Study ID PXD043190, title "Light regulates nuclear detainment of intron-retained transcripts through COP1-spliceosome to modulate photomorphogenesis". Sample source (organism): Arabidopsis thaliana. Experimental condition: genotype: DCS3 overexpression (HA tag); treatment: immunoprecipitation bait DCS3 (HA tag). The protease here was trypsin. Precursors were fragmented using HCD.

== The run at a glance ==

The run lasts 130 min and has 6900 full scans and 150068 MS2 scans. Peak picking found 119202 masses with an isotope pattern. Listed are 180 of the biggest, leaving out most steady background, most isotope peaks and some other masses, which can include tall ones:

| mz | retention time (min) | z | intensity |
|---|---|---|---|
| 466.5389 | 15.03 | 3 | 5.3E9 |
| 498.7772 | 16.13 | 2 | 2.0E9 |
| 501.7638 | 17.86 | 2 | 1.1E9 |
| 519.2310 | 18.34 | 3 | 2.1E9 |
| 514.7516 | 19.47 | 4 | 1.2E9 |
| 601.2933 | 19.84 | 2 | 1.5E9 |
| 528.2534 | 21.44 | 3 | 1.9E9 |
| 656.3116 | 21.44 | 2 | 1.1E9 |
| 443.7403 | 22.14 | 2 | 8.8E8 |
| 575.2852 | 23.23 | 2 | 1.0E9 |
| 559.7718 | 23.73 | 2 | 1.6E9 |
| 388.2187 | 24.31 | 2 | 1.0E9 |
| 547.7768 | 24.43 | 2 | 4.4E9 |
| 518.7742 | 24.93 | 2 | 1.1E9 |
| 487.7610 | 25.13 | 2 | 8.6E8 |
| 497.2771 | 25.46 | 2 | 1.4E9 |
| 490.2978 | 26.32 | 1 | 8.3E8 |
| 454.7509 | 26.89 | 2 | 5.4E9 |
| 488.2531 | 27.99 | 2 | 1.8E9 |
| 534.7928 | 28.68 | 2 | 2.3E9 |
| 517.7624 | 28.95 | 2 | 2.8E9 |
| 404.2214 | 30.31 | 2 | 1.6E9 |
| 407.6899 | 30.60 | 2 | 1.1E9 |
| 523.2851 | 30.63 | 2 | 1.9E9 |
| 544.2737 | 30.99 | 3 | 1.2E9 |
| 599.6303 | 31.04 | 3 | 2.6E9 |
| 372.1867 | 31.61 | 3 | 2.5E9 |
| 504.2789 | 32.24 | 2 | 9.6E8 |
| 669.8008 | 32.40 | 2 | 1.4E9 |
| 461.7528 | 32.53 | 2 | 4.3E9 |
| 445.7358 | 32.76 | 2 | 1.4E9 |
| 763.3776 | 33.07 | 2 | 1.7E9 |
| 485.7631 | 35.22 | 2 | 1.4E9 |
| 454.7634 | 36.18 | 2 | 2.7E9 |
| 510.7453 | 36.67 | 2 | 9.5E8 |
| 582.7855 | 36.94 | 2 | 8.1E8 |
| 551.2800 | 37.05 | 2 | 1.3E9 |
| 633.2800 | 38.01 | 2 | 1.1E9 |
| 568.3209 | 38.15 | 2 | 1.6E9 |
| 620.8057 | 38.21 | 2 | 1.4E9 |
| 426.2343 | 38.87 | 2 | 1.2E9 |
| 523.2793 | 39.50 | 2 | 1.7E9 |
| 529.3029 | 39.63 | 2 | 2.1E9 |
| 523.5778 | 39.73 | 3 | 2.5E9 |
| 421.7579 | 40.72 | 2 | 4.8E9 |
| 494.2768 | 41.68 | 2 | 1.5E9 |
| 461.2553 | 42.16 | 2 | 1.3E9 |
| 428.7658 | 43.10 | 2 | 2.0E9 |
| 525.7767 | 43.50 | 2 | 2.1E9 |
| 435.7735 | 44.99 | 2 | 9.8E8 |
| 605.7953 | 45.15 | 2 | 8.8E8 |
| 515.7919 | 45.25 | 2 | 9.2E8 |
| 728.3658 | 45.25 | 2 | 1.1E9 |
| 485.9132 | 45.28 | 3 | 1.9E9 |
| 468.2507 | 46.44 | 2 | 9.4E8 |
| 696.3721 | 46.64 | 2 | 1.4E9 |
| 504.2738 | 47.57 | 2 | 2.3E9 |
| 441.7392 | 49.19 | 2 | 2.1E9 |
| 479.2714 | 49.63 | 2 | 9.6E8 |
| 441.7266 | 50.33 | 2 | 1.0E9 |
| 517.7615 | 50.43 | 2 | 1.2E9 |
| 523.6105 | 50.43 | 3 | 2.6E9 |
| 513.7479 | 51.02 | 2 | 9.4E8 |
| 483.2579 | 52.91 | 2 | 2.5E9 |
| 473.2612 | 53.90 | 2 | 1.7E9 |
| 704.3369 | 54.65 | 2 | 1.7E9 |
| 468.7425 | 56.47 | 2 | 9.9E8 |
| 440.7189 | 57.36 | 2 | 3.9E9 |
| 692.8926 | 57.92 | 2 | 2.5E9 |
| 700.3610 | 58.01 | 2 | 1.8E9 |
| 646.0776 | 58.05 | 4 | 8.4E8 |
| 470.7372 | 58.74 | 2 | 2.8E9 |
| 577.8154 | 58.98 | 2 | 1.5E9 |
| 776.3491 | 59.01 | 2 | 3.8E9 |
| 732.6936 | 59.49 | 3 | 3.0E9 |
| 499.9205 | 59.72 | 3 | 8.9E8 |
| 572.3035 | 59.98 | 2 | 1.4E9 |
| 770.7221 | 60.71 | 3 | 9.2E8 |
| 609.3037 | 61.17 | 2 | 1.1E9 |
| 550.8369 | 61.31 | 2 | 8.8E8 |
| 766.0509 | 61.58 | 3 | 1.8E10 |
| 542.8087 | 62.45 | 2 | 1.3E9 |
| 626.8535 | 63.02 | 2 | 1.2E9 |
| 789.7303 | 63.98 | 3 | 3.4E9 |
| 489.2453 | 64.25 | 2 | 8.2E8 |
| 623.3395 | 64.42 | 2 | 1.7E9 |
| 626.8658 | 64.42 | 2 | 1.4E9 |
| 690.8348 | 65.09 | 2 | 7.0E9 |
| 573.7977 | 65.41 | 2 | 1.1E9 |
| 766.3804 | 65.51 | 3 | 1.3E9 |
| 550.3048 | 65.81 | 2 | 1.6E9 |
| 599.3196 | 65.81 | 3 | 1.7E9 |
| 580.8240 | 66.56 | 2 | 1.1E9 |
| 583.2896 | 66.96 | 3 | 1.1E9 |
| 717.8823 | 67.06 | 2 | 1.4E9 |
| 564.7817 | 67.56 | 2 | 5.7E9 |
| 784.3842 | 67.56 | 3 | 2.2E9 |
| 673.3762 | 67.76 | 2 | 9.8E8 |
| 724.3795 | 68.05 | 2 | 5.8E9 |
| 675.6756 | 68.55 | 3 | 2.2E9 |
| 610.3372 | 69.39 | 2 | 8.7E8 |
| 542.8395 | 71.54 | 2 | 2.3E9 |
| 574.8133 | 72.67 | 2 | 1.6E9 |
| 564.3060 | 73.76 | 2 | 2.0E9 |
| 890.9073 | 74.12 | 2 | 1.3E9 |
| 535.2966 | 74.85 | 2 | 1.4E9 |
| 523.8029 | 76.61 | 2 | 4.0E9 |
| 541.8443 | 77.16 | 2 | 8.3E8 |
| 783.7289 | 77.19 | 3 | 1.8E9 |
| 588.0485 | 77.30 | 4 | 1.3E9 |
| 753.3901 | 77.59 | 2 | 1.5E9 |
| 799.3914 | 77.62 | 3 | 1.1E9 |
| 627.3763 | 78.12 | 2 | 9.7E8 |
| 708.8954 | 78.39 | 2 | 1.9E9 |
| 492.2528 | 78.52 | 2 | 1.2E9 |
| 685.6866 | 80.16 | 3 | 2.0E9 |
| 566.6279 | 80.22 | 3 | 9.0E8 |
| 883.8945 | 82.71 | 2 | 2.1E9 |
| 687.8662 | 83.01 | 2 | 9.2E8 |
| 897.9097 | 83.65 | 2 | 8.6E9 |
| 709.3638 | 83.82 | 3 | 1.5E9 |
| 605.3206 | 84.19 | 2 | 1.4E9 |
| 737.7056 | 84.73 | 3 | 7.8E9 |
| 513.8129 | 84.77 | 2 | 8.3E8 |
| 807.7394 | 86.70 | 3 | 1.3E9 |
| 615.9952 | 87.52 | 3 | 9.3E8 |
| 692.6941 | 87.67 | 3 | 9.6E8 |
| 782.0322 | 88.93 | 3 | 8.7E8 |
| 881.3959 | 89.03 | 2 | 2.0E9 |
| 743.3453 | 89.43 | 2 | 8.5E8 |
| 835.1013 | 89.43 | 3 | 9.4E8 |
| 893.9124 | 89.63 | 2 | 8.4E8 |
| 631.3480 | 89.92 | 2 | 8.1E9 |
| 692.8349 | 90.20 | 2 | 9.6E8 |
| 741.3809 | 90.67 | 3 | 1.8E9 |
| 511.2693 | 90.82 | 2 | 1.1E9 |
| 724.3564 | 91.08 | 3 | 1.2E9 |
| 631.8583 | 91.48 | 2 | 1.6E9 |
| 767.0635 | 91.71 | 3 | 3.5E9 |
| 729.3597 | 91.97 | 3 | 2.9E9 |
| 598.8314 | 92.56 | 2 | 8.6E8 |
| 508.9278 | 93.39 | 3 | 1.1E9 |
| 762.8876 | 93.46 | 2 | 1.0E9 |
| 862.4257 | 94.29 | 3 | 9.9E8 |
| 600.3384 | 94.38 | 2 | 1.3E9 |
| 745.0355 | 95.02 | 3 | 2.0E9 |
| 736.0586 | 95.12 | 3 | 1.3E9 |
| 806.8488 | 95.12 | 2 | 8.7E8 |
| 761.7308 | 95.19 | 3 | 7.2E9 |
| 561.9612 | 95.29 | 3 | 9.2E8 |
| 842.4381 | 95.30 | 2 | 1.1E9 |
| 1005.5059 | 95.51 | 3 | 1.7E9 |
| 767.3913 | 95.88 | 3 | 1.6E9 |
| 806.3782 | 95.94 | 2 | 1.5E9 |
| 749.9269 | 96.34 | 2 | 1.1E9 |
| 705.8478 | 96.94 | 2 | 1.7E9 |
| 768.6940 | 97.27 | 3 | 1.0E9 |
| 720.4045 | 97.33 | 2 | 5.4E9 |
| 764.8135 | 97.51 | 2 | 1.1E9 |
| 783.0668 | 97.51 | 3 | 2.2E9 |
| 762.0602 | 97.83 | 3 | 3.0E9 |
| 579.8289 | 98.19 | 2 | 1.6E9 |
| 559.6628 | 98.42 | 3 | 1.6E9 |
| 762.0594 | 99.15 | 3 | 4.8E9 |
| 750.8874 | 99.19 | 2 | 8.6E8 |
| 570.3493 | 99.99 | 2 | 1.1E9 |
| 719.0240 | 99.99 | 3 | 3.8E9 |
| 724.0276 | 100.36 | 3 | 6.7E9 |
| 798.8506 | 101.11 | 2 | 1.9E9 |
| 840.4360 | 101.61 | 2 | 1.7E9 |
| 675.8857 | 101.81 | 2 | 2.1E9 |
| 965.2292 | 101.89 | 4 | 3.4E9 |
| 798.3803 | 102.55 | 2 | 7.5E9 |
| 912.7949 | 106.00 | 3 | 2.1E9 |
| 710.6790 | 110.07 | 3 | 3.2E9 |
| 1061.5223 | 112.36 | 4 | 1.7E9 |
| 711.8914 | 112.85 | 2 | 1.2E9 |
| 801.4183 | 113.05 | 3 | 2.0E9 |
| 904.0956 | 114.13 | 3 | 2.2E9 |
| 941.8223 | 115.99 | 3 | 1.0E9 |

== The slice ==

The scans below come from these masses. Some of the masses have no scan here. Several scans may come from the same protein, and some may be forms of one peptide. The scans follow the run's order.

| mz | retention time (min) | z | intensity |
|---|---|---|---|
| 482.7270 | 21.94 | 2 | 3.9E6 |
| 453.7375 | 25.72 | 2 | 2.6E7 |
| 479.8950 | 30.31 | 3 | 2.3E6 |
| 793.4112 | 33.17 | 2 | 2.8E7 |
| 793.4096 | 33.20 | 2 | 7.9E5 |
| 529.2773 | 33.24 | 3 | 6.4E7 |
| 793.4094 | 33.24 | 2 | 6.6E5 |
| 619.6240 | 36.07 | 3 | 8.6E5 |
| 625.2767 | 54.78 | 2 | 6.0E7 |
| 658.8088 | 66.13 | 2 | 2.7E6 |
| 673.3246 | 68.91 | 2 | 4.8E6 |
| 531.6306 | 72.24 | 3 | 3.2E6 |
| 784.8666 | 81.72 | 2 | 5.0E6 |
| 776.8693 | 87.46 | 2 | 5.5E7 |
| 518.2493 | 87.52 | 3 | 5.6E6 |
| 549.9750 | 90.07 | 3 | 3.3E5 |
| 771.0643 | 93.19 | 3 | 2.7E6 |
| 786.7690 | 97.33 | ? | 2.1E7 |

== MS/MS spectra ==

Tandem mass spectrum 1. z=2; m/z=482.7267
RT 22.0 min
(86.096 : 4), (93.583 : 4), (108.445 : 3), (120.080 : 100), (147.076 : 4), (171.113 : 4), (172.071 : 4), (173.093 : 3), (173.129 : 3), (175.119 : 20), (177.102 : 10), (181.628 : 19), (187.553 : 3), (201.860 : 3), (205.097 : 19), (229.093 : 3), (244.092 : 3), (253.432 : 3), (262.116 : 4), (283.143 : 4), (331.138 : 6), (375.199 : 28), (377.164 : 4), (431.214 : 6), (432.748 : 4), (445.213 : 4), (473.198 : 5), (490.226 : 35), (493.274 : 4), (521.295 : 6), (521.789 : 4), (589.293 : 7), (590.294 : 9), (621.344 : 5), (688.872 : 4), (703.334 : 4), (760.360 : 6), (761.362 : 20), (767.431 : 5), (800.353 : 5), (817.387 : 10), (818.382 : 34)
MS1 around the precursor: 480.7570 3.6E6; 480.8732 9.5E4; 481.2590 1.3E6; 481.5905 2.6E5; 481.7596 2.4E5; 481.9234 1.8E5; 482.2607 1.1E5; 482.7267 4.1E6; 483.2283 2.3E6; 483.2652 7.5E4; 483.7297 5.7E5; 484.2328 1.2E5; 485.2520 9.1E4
Putative IDs: no peptide assigned

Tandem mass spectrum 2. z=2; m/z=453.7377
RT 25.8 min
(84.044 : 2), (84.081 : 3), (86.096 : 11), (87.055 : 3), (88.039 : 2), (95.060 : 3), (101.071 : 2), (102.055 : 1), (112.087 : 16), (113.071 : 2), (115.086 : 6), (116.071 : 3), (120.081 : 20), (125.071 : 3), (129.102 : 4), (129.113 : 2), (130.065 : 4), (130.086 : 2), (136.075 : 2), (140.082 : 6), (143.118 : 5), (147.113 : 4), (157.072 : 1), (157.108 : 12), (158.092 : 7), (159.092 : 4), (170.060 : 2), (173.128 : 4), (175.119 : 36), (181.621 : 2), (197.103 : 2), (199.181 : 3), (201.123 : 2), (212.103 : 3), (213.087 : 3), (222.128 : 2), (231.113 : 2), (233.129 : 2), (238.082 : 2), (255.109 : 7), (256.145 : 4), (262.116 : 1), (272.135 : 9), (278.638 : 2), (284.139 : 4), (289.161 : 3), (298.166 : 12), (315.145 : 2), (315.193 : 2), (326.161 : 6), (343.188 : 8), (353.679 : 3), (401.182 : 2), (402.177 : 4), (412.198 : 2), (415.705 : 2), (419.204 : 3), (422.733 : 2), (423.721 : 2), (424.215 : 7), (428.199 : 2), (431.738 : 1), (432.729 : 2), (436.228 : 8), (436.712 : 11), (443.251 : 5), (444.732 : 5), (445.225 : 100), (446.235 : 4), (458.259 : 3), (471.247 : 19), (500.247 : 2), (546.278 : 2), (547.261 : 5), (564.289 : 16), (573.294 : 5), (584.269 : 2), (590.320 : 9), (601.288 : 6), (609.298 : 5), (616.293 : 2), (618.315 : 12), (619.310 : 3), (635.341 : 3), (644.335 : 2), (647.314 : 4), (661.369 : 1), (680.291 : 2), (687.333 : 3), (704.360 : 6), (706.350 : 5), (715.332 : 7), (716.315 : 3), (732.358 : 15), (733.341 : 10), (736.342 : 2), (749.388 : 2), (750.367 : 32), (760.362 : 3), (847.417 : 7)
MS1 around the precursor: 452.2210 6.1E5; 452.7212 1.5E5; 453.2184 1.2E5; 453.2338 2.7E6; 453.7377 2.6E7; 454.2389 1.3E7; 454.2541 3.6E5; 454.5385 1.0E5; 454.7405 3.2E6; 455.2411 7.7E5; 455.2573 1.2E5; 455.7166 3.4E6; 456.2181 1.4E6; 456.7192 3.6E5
Putative IDs: none found

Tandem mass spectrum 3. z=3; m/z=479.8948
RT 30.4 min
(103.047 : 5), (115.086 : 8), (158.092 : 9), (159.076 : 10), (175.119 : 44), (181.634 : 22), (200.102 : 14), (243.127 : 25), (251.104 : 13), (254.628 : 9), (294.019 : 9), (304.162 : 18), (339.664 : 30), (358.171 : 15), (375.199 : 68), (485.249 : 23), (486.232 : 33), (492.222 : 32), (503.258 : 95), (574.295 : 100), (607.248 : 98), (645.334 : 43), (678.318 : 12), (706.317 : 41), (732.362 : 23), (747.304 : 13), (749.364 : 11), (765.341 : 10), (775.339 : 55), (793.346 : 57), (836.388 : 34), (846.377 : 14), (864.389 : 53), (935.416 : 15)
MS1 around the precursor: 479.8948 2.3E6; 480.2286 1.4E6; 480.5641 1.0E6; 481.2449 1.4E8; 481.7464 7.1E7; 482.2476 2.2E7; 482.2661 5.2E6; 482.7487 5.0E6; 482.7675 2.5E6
Putative IDs:
1. DYRGDVSAAQAER: almost certain
What each peak is: 158.092 y1-17; 159.076 int(SA); 175.119 y1; 200.102 int(AQ); 243.127 y4-18^2; 251.104 a2; 304.162 y2; 358.171 y3-17; 375.199 y3; 485.249 y4-18; 486.232 y4-17; 492.222 b4; 503.258 y4; 574.295 y5; 607.248 b5; 645.334 y6; 678.318 a6; 706.317 b6; 732.362 y7; 775.339 b7-18; 793.346 b7; 836.388 a8; 846.377 b8-18; 864.389 b8; 935.416 b9

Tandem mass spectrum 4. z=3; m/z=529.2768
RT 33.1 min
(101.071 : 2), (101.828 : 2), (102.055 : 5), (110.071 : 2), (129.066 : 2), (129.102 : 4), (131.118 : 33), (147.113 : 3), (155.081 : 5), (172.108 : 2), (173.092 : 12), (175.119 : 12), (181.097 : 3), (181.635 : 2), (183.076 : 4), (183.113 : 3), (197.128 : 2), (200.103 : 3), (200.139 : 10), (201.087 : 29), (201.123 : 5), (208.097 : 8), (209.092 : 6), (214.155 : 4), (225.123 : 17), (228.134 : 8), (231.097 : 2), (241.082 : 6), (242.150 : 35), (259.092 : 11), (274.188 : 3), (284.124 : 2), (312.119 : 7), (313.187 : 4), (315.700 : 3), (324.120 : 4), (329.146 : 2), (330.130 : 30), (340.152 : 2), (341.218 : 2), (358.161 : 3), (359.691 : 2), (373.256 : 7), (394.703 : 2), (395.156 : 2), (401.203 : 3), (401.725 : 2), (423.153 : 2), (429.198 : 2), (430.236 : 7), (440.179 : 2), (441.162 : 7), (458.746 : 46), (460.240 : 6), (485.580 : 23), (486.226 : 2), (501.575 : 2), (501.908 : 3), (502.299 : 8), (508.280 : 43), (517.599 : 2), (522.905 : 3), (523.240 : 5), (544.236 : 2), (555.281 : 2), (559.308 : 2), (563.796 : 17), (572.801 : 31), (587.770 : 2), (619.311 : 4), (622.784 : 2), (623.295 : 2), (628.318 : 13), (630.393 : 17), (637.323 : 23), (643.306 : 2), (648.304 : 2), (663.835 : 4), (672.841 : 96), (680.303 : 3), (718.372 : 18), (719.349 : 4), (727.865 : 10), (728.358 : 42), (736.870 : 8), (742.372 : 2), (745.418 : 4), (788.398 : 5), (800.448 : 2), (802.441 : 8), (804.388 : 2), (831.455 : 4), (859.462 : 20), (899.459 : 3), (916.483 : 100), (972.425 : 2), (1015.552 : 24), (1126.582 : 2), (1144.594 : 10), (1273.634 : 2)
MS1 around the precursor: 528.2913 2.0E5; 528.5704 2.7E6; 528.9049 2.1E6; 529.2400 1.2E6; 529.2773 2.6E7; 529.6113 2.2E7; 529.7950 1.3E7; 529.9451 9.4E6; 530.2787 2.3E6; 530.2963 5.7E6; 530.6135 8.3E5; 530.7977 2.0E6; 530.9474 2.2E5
Putative IDs:
1. LQAEEVGGGDKEVVR: almost certain
What each peak is: 101.071 Q immonium; 102.055 E immonium; 172.108 int(QA-28); 173.092 int(AE-28); 175.119 y1; 183.076 int(AE-18); 200.103 int(QA); 201.087 int(AE); 214.155 a2; 225.123 b2-17; 231.097 int(EE-28); 241.082 int(EE-18); 242.150 b2; 259.092 int(EE); 274.188 y2; 312.119 int(AEE-18); 313.187 b3; 315.700 y5^2; 329.146 int(QAE); 330.130 int(AEE); 340.152 int(EEV-18); 358.161 int(EEV); 373.256 y3; 401.725 y7^2; 429.198 int(AEEV); 430.236 y8^2; 458.746 y9^2; 502.299 y4; 508.280 y10^2; 563.796 y11-18^2; 572.801 y11^2; 628.318 y12-18^2; 630.393 y5; 637.323 y12^2; 648.304 b13-17^2; 663.835 y13-18^2; 672.841 y13^2; 727.865 y14-18^2; 728.358 y14-17^2; 736.870 y14^2; 745.418 y6; 802.441 y7; 859.462 y8; 899.459 y9-17; 916.483 y9; 1015.552 y10; 1126.582 y11-18; 1144.594 y11; 1273.634 y12

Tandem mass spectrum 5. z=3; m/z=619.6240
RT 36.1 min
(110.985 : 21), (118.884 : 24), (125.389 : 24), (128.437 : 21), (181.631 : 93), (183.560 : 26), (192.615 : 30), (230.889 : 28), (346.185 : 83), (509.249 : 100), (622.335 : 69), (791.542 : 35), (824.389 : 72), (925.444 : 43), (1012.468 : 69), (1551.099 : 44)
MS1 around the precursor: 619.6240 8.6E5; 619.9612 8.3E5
Putative IDs:
1. EKDQGSISSTSDLYGNR: highly likely
What each peak is: 346.185 y3; 509.249 y4; 622.335 y5; 824.389 y7; 925.444 y8; 1012.468 y9

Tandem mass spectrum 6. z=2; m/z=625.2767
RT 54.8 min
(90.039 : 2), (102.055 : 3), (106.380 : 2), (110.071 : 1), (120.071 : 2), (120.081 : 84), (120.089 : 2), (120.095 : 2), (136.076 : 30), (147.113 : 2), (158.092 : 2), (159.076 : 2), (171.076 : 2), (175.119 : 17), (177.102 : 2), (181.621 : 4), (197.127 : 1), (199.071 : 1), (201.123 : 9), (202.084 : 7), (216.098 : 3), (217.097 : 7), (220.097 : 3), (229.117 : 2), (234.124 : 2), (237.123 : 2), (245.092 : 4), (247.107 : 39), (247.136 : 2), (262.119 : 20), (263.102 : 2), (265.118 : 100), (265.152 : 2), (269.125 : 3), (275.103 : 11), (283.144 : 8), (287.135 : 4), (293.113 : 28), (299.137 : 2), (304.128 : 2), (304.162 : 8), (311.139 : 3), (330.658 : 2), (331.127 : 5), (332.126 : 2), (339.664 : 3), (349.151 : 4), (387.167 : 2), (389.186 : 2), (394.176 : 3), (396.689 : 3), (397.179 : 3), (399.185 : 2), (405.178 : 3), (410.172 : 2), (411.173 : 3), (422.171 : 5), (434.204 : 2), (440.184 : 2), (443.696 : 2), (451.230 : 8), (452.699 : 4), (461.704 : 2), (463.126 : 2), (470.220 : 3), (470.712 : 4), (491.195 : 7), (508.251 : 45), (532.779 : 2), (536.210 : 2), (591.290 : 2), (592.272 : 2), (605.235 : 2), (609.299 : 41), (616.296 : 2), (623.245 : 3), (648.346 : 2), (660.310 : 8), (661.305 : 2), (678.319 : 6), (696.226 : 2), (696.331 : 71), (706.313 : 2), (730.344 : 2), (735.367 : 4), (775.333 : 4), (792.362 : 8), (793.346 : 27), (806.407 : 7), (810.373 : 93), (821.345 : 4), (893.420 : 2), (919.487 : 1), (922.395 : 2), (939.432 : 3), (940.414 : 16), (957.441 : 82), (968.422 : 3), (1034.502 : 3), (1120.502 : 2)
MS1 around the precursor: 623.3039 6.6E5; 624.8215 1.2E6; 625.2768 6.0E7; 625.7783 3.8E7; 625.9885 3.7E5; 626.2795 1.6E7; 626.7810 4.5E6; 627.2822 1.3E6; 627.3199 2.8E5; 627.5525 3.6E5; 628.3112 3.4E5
Putative IDs:
1. EYFNSTGFER: almost certain
What each peak is: 102.055 a1; 120.081 F immonium; 136.076 Y immonium; 158.092 y1-17; 159.076 int(TG); 175.119 y1; 202.084 int(NS); 234.124 int(FN-28); 262.119 int(FN); 265.118 a2; 275.103 b2-18; 283.144 int(YF-28); 287.135 y2-17; 293.113 b2; 304.162 y2; 311.139 int(YF); 339.664 y6-18^2; 349.151 int(FNS); 396.689 y7-18^2; 397.179 y7-17^2; 422.171 b3-18; 434.204 y3-17; 440.184 b3; 451.230 y3; 470.220 y8-18^2; 470.712 y8-17^2; 508.251 y4; 536.210 b4-18; 591.290 y5-18; 592.272 y5-17; 609.299 y5; 623.245 b5-18; 678.319 y6-18; 696.331 y6; 792.362 y7-18; 793.346 y7-17; 810.373 y7; 939.432 y8-18; 940.414 y8-17; 957.441 y8; 1120.502 y9

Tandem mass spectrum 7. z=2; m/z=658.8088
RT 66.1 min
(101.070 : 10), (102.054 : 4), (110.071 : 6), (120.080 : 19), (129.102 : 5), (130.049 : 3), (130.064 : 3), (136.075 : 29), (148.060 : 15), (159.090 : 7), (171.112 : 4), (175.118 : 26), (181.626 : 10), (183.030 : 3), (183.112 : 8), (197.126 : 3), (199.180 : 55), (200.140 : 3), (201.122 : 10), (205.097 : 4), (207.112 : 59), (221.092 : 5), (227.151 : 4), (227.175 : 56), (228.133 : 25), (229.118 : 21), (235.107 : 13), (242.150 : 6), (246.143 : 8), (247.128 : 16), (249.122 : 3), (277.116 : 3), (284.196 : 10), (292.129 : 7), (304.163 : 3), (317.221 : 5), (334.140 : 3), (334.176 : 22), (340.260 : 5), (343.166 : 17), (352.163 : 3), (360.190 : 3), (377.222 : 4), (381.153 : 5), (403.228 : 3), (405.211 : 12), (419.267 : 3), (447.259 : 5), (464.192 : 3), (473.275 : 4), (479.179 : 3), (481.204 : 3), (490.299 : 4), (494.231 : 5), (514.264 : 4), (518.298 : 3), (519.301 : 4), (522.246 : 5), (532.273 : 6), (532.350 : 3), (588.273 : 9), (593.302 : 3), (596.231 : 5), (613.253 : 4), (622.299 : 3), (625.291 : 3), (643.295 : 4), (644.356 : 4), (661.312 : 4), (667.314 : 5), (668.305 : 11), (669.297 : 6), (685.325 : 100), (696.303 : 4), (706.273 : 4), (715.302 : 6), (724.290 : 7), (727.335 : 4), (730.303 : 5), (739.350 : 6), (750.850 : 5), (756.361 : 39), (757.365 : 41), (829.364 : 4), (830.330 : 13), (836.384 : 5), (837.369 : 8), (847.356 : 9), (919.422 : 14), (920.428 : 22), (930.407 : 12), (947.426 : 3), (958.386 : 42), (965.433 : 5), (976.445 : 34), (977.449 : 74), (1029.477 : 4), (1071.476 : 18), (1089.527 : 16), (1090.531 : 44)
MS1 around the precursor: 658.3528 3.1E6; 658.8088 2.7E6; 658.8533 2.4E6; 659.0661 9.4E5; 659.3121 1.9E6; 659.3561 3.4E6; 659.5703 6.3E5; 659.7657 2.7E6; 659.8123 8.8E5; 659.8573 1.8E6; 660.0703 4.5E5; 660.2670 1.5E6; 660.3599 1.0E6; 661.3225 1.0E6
Putative IDs:
1. SFEDVHDQIQV: more likely than not
What each peak is: 101.070 Q immonium; 102.054 E immonium; 110.071 H immonium; 120.080 F immonium; 207.112 a2; 228.133 y2-18; 229.118 y2-17; 235.107 b2; 246.143 y2; 479.179 b4; 715.302 b6; 830.330 b7; 958.386 b8; 1071.476 b9

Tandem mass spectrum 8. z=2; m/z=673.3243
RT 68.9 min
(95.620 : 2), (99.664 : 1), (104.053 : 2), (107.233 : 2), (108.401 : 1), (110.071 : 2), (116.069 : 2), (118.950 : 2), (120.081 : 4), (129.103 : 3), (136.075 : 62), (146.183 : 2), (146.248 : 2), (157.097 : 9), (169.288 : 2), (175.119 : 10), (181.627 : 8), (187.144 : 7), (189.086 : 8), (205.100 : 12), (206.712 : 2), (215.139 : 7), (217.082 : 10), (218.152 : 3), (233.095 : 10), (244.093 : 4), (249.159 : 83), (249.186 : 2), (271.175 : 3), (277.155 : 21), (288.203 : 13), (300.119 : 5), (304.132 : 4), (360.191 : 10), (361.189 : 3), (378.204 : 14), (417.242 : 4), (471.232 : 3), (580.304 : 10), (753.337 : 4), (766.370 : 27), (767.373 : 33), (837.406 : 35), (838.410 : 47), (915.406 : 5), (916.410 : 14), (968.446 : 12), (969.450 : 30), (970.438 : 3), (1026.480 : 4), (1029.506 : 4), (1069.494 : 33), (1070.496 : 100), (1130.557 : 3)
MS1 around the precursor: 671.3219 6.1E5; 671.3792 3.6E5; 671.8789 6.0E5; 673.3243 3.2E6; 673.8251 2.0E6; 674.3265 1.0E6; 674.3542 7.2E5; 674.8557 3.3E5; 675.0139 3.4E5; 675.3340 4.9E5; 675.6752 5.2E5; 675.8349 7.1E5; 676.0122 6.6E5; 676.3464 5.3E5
Putative IDs:
1. YITMAGEYELR: almost certain
What each peak is: 104.053 M immonium; 136.075 Y immonium; 175.119 y1; 187.144 int(IT-28); 205.100 int(TM-28); 215.139 int(IT); 233.095 int(TM); 249.159 a2; 271.175 y2-17; 277.155 b2; 288.203 y2; 304.132 int(TMA); 360.191 b3-18; 378.204 b3; 417.242 y3; 580.304 y4; 766.370 y6; 837.406 y7; 968.446 y8; 1069.494 y9

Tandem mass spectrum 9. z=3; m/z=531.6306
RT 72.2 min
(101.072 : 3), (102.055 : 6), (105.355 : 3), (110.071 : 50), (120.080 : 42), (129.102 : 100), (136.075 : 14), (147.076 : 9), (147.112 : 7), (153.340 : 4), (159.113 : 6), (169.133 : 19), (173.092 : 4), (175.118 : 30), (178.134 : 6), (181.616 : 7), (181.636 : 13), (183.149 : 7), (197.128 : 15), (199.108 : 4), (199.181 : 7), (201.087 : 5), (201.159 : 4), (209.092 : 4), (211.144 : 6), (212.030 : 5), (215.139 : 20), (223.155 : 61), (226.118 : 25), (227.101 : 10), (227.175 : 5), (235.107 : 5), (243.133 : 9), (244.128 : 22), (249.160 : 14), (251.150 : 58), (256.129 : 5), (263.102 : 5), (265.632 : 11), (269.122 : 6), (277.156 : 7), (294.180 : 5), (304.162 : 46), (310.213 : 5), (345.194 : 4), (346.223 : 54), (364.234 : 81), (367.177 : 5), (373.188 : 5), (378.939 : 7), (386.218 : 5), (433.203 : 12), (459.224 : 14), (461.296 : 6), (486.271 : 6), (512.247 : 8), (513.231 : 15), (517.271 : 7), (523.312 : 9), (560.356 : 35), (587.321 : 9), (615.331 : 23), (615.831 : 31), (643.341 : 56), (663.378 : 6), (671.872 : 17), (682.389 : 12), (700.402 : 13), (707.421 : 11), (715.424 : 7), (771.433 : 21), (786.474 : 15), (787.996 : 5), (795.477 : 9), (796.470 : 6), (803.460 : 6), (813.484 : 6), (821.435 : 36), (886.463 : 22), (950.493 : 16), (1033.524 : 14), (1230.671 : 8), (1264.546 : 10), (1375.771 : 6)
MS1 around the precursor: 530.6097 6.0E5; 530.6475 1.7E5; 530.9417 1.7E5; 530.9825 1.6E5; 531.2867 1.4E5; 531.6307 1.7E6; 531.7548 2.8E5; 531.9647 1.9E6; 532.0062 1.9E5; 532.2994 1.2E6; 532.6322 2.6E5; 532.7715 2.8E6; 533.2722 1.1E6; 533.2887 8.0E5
Putative IDs:
1. HIIPVFDKLPEER: almost certain
What each peak is: 102.055 E immonium; 110.071 H immonium; 120.080 F immonium; 169.133 int(PV-28); 175.118 y1; 183.149 int(IP-28); 197.128 int(PV); 199.108 int(PE-28); 199.181 int(II-28); 209.092 int(PE-18); 211.144 int(IP); 223.155 a2; 227.101 int(PE); 227.175 int(II); 235.107 int(FD-28); 244.128 int(DK); 251.150 b2; 263.102 int(FD); 265.632 y4^2; 304.162 y2; 310.213 int(IPV); 346.223 b3-18; 364.234 b3; 386.218 y6^2; 433.203 y3; 459.224 int(PVFD); 512.247 y4-18; 513.231 y4-17; 517.271 y8^2; 523.312 b9-18^2; 560.356 b5; 587.321 int(PVFDK); 615.331 y10^2; 615.831 y10^2 isotope; 643.341 y5; 671.872 y11^2; 700.402 int(PVFDKL); 707.421 b6; 771.433 y6; 886.463 y7; 1033.524 y8

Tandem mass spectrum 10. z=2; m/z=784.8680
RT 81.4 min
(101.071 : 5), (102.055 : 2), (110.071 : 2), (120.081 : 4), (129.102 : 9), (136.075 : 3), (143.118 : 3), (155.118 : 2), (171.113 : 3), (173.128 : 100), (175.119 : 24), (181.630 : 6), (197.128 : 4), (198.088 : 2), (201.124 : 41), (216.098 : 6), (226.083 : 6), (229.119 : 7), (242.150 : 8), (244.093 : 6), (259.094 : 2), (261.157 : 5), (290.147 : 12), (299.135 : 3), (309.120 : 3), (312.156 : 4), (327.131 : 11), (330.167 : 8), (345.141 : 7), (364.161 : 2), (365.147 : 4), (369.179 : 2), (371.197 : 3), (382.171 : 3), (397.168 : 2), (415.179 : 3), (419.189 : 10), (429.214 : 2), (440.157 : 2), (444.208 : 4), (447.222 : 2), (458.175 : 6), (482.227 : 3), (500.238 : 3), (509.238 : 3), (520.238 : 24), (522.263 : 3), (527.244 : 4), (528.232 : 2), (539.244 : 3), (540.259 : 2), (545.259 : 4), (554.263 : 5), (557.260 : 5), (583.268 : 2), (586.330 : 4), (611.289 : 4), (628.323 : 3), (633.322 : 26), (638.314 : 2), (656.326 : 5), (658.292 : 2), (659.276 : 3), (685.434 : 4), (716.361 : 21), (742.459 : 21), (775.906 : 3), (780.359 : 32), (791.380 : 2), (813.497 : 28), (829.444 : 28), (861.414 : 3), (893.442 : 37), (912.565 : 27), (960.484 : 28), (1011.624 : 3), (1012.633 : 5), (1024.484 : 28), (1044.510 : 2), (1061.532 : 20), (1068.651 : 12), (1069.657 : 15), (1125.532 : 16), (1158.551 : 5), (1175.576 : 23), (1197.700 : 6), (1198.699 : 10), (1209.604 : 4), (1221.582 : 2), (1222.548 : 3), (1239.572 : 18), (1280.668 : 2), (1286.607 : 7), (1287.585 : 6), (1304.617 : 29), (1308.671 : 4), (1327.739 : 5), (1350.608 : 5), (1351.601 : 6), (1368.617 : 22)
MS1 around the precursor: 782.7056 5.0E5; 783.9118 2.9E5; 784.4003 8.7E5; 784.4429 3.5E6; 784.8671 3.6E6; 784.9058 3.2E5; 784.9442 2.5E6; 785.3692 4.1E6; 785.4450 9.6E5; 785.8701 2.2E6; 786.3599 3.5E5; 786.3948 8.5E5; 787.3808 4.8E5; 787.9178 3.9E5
Putative IDs:
1. TVENTMLM[Oxidation]LTEDR: almost certain
What each peak is: 102.055 E immonium; 173.128 a2; 175.119 y1; 198.088 int(NT-18); 201.124 b2; 216.098 int(NT); 226.083 int(EN-18); 229.119 int(VE); 244.093 int(EN); 290.147 y2; 312.156 b3-18; 327.131 int(ENT-18); 330.167 b3; 345.141 int(ENT); 382.171 y6-17^2; 419.189 y3; 444.208 b4; 447.222 y7^2; 520.238 y4; 527.244 b5-18; 528.232 b5-17; 545.259 b5; 554.263 y9-18^2; 611.289 y10-18^2; 633.322 y5; 658.292 b6-18; 659.276 b6-17; 716.361 y6-64; 780.359 y6; 829.444 y7-64; 893.442 y7; 960.484 y8-64; 1024.484 y8; 1061.532 y9-64; 1125.532 y9; 1175.576 y10-64; 1222.548 y10-17; 1239.572 y10; 1304.617 y11-64; 1350.608 y11-18; 1351.601 y11-17; 1368.617 y11

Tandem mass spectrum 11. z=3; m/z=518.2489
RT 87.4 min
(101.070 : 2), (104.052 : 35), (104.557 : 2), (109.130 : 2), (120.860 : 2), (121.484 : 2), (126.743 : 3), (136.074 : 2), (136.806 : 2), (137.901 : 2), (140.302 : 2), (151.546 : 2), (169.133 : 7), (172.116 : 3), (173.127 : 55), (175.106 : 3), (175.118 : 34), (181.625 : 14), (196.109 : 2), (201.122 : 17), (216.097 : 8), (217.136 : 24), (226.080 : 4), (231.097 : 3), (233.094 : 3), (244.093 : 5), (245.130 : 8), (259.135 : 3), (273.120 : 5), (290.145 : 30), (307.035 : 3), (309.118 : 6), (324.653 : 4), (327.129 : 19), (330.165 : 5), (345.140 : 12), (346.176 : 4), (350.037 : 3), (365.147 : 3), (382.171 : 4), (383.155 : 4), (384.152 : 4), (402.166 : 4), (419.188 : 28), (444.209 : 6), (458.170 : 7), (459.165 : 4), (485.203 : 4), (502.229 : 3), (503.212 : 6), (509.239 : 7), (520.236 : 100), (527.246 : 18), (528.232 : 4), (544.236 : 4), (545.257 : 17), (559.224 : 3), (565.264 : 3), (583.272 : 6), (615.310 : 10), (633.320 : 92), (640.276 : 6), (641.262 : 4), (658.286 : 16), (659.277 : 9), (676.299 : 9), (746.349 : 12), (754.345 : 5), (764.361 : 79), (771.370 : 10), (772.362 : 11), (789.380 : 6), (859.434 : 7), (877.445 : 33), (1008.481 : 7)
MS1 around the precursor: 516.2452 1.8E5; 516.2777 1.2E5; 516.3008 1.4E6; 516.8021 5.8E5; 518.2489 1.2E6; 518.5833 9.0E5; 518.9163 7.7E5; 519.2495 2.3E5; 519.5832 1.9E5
Relative to scan 10, this peptide measures about 16.00 Da lighter. Shared peaks include scan 10's b3, b4, b5, y1, y2, y3, y4 and y5. Shifted by that mass: scan 10's y6 to 764.361, y7 to 877.445, y8 to 1008.481.
Putative IDs:
1. TVENTMLMLTEDR: almost certain
What each peak is: 104.052 M immonium; 173.127 a2; 175.118 y1; 201.122 b2; 216.097 int(NT); 217.136 int(ML-28); 226.080 int(EN-18); 231.097 int(TE); 233.094 int(TM); 244.093 int(EN); 245.130 int(ML); 273.120 y2-17; 290.145 y2; 327.129 int(ENT-18); 330.165 b3; 345.140 int(ENT); 346.176 int(TML); 402.166 y3-17; 419.188 y3; 444.209 b4; 502.229 y4-18; 503.212 y4-17; 520.236 y4; 527.246 b5-18; 528.232 b5-17; 545.257 b5; 615.310 y5-18; 633.320 y5; 658.286 b6-18; 659.277 b6-17; 676.299 b6; 746.349 y6-18; 764.361 y6; 771.370 b7-18; 772.362 b7-17; 789.380 b7; 859.434 y7-18; 877.445 y7; 1008.481 y8

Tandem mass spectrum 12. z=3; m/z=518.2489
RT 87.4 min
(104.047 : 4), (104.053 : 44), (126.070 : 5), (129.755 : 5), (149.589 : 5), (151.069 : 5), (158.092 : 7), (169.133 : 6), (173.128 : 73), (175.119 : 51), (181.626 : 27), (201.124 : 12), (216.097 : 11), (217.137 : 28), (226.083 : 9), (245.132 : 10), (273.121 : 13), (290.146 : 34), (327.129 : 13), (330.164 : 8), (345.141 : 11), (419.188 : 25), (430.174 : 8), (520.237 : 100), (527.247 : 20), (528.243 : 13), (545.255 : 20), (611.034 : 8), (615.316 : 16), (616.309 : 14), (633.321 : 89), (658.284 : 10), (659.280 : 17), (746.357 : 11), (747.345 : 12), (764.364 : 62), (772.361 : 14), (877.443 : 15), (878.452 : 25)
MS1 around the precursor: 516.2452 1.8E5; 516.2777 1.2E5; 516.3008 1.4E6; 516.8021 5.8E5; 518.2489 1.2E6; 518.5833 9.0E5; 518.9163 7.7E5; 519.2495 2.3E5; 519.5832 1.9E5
The same precursor as scan 11 and at about the same time. Shared peaks include scan 11's b5, y1, y2, y3, y4, y5, y6 and y7.
Putative IDs:
1. TVENTMLMLTEDR: almost certain
What each peak is: 104.053 M immonium; 158.092 y1-17; 173.128 a2; 175.119 y1; 201.124 b2; 216.097 int(NT); 217.137 int(ML-28); 245.132 int(ML); 273.121 y2-17; 290.146 y2; 327.129 int(ENT-18); 330.164 b3; 345.141 int(ENT); 419.188 y3; 520.237 y4; 527.247 b5-18; 545.255 b5; 615.316 y5-18; 633.321 y5; 658.284 b6-18; 746.357 y6-18; 764.364 y6; 772.361 b7-17; 877.443 y7

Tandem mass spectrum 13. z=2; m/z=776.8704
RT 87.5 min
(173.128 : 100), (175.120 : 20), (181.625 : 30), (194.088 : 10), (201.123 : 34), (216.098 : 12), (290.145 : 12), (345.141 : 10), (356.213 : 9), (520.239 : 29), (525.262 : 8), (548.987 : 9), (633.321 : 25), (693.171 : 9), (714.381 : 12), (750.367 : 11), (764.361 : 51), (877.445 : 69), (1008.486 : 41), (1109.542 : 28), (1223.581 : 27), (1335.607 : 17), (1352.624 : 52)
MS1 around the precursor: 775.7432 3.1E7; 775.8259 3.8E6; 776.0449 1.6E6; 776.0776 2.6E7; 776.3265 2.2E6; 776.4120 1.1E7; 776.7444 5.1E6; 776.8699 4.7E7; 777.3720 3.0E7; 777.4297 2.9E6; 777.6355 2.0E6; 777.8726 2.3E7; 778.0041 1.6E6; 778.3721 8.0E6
Same neutral mass as scan 11, at another charge and at about the same time. Recurring here: scan 11's b2, y1, y2, y4, y5, y6, y7 and y8.
Putative IDs:
1. TVENTMLMLTEDR: almost certain
What each peak is: 173.128 a2; 175.120 y1; 201.123 b2; 216.098 int(NT); 290.145 y2; 345.141 int(ENT); 520.239 y4; 633.321 y5; 764.361 y6; 877.445 y7; 1008.486 y8; 1109.542 y9; 1223.581 y10; 1335.607 y11-17; 1352.624 y11

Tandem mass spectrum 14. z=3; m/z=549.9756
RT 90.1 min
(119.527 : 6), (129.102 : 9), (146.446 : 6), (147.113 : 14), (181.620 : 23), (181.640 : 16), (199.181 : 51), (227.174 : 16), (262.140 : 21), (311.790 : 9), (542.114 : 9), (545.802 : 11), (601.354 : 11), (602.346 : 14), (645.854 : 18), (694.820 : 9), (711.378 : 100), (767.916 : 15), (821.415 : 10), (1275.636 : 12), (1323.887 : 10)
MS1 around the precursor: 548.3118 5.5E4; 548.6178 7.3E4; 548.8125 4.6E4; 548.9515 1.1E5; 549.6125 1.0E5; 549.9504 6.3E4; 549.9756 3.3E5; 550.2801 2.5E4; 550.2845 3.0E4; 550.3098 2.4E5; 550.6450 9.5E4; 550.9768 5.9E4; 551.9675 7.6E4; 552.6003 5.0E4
Putative IDs:
1. LIMSLLRPGYELDK: almost certain
What each peak is: 129.102 y1-18; 147.113 y1; 199.181 a2; 227.174 b2; 262.140 y2; 545.802 y9^2; 602.346 y10^2; 645.854 y11^2; 711.378 y12^2; 767.916 y13^2; 821.415 y7

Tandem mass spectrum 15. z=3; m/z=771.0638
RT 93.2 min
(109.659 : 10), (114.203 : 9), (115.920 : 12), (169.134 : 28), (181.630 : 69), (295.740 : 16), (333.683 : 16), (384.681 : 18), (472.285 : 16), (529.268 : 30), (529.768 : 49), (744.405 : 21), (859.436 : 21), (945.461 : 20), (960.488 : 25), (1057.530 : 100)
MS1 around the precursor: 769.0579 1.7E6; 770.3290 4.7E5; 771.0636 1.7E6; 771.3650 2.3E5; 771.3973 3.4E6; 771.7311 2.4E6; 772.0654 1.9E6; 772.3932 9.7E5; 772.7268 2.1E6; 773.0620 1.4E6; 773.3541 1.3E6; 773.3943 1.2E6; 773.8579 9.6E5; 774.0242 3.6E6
Putative IDs:
1. STATNVEIELPVPTDASNPTVR: highly likely
What each peak is: 472.285 y4; 529.268 y10^2; 744.405 y7; 859.436 y8; 945.461 b9; 960.488 y9; 1057.530 y10

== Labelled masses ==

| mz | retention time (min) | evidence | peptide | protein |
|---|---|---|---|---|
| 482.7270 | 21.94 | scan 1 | no label | - |
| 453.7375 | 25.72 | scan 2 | no label | - |
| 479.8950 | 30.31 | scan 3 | DYRGDVSAAQAER | AP1M2 |
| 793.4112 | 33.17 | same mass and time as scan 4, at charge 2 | LQAEEVGGGDKEVVR | CHLM |
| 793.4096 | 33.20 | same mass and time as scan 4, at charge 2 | LQAEEVGGGDKEVVR | CHLM |
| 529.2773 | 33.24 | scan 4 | LQAEEVGGGDKEVVR | CHLM |
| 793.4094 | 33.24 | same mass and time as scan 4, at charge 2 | LQAEEVGGGDKEVVR | CHLM |
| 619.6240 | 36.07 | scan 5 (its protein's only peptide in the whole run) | EKDQGSISSTSDLYGNR | YTH domain-containing family protein (Q9LVM8) (rests on one peptide) |
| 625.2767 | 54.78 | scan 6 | EYFNSTGFER | CHLM |
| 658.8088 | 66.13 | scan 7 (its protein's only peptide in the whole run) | SFEDVHDQIQV (uncertain) | hypothetical protein (A0A7G2EVQ0), if the peptide is right (rests on one peptide) |
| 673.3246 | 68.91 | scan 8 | YITMAGEYELR | AP1M2 (or a close relative) |
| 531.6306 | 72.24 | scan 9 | HIIPVFDKLPEER | hypothetical protein (A0A7G2EF98) |
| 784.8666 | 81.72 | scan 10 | TVENTMLM[Oxidation]LTEDR | CHLM |
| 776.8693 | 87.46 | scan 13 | TVENTMLMLTEDR | CHLM |
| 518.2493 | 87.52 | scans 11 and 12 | TVENTMLMLTEDR | CHLM |
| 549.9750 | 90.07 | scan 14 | LIMSLLRPGYELDK | RRP5 |
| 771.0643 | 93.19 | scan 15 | STATNVEIELPVPTDASNPTVR | AP1M2 |
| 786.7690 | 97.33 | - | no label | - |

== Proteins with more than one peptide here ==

- Scans 3, 8 and 15: 3 peptides of AP-1 complex subunit mu-2 (AP1M2, O22715). These scans cover residues 22-34, 308-329 and 416-426 of its 428 residues. 1 of the peptides could also come from a close relative.
- Scans 4, 6, 10, 11, 12 and 13: 3 peptides of Magnesium protoporphyrin IX methyltransferase, chloroplastic (CHLM, Q9SW18). These scans cover residues 80-104 and 129-141 of its 312 residues.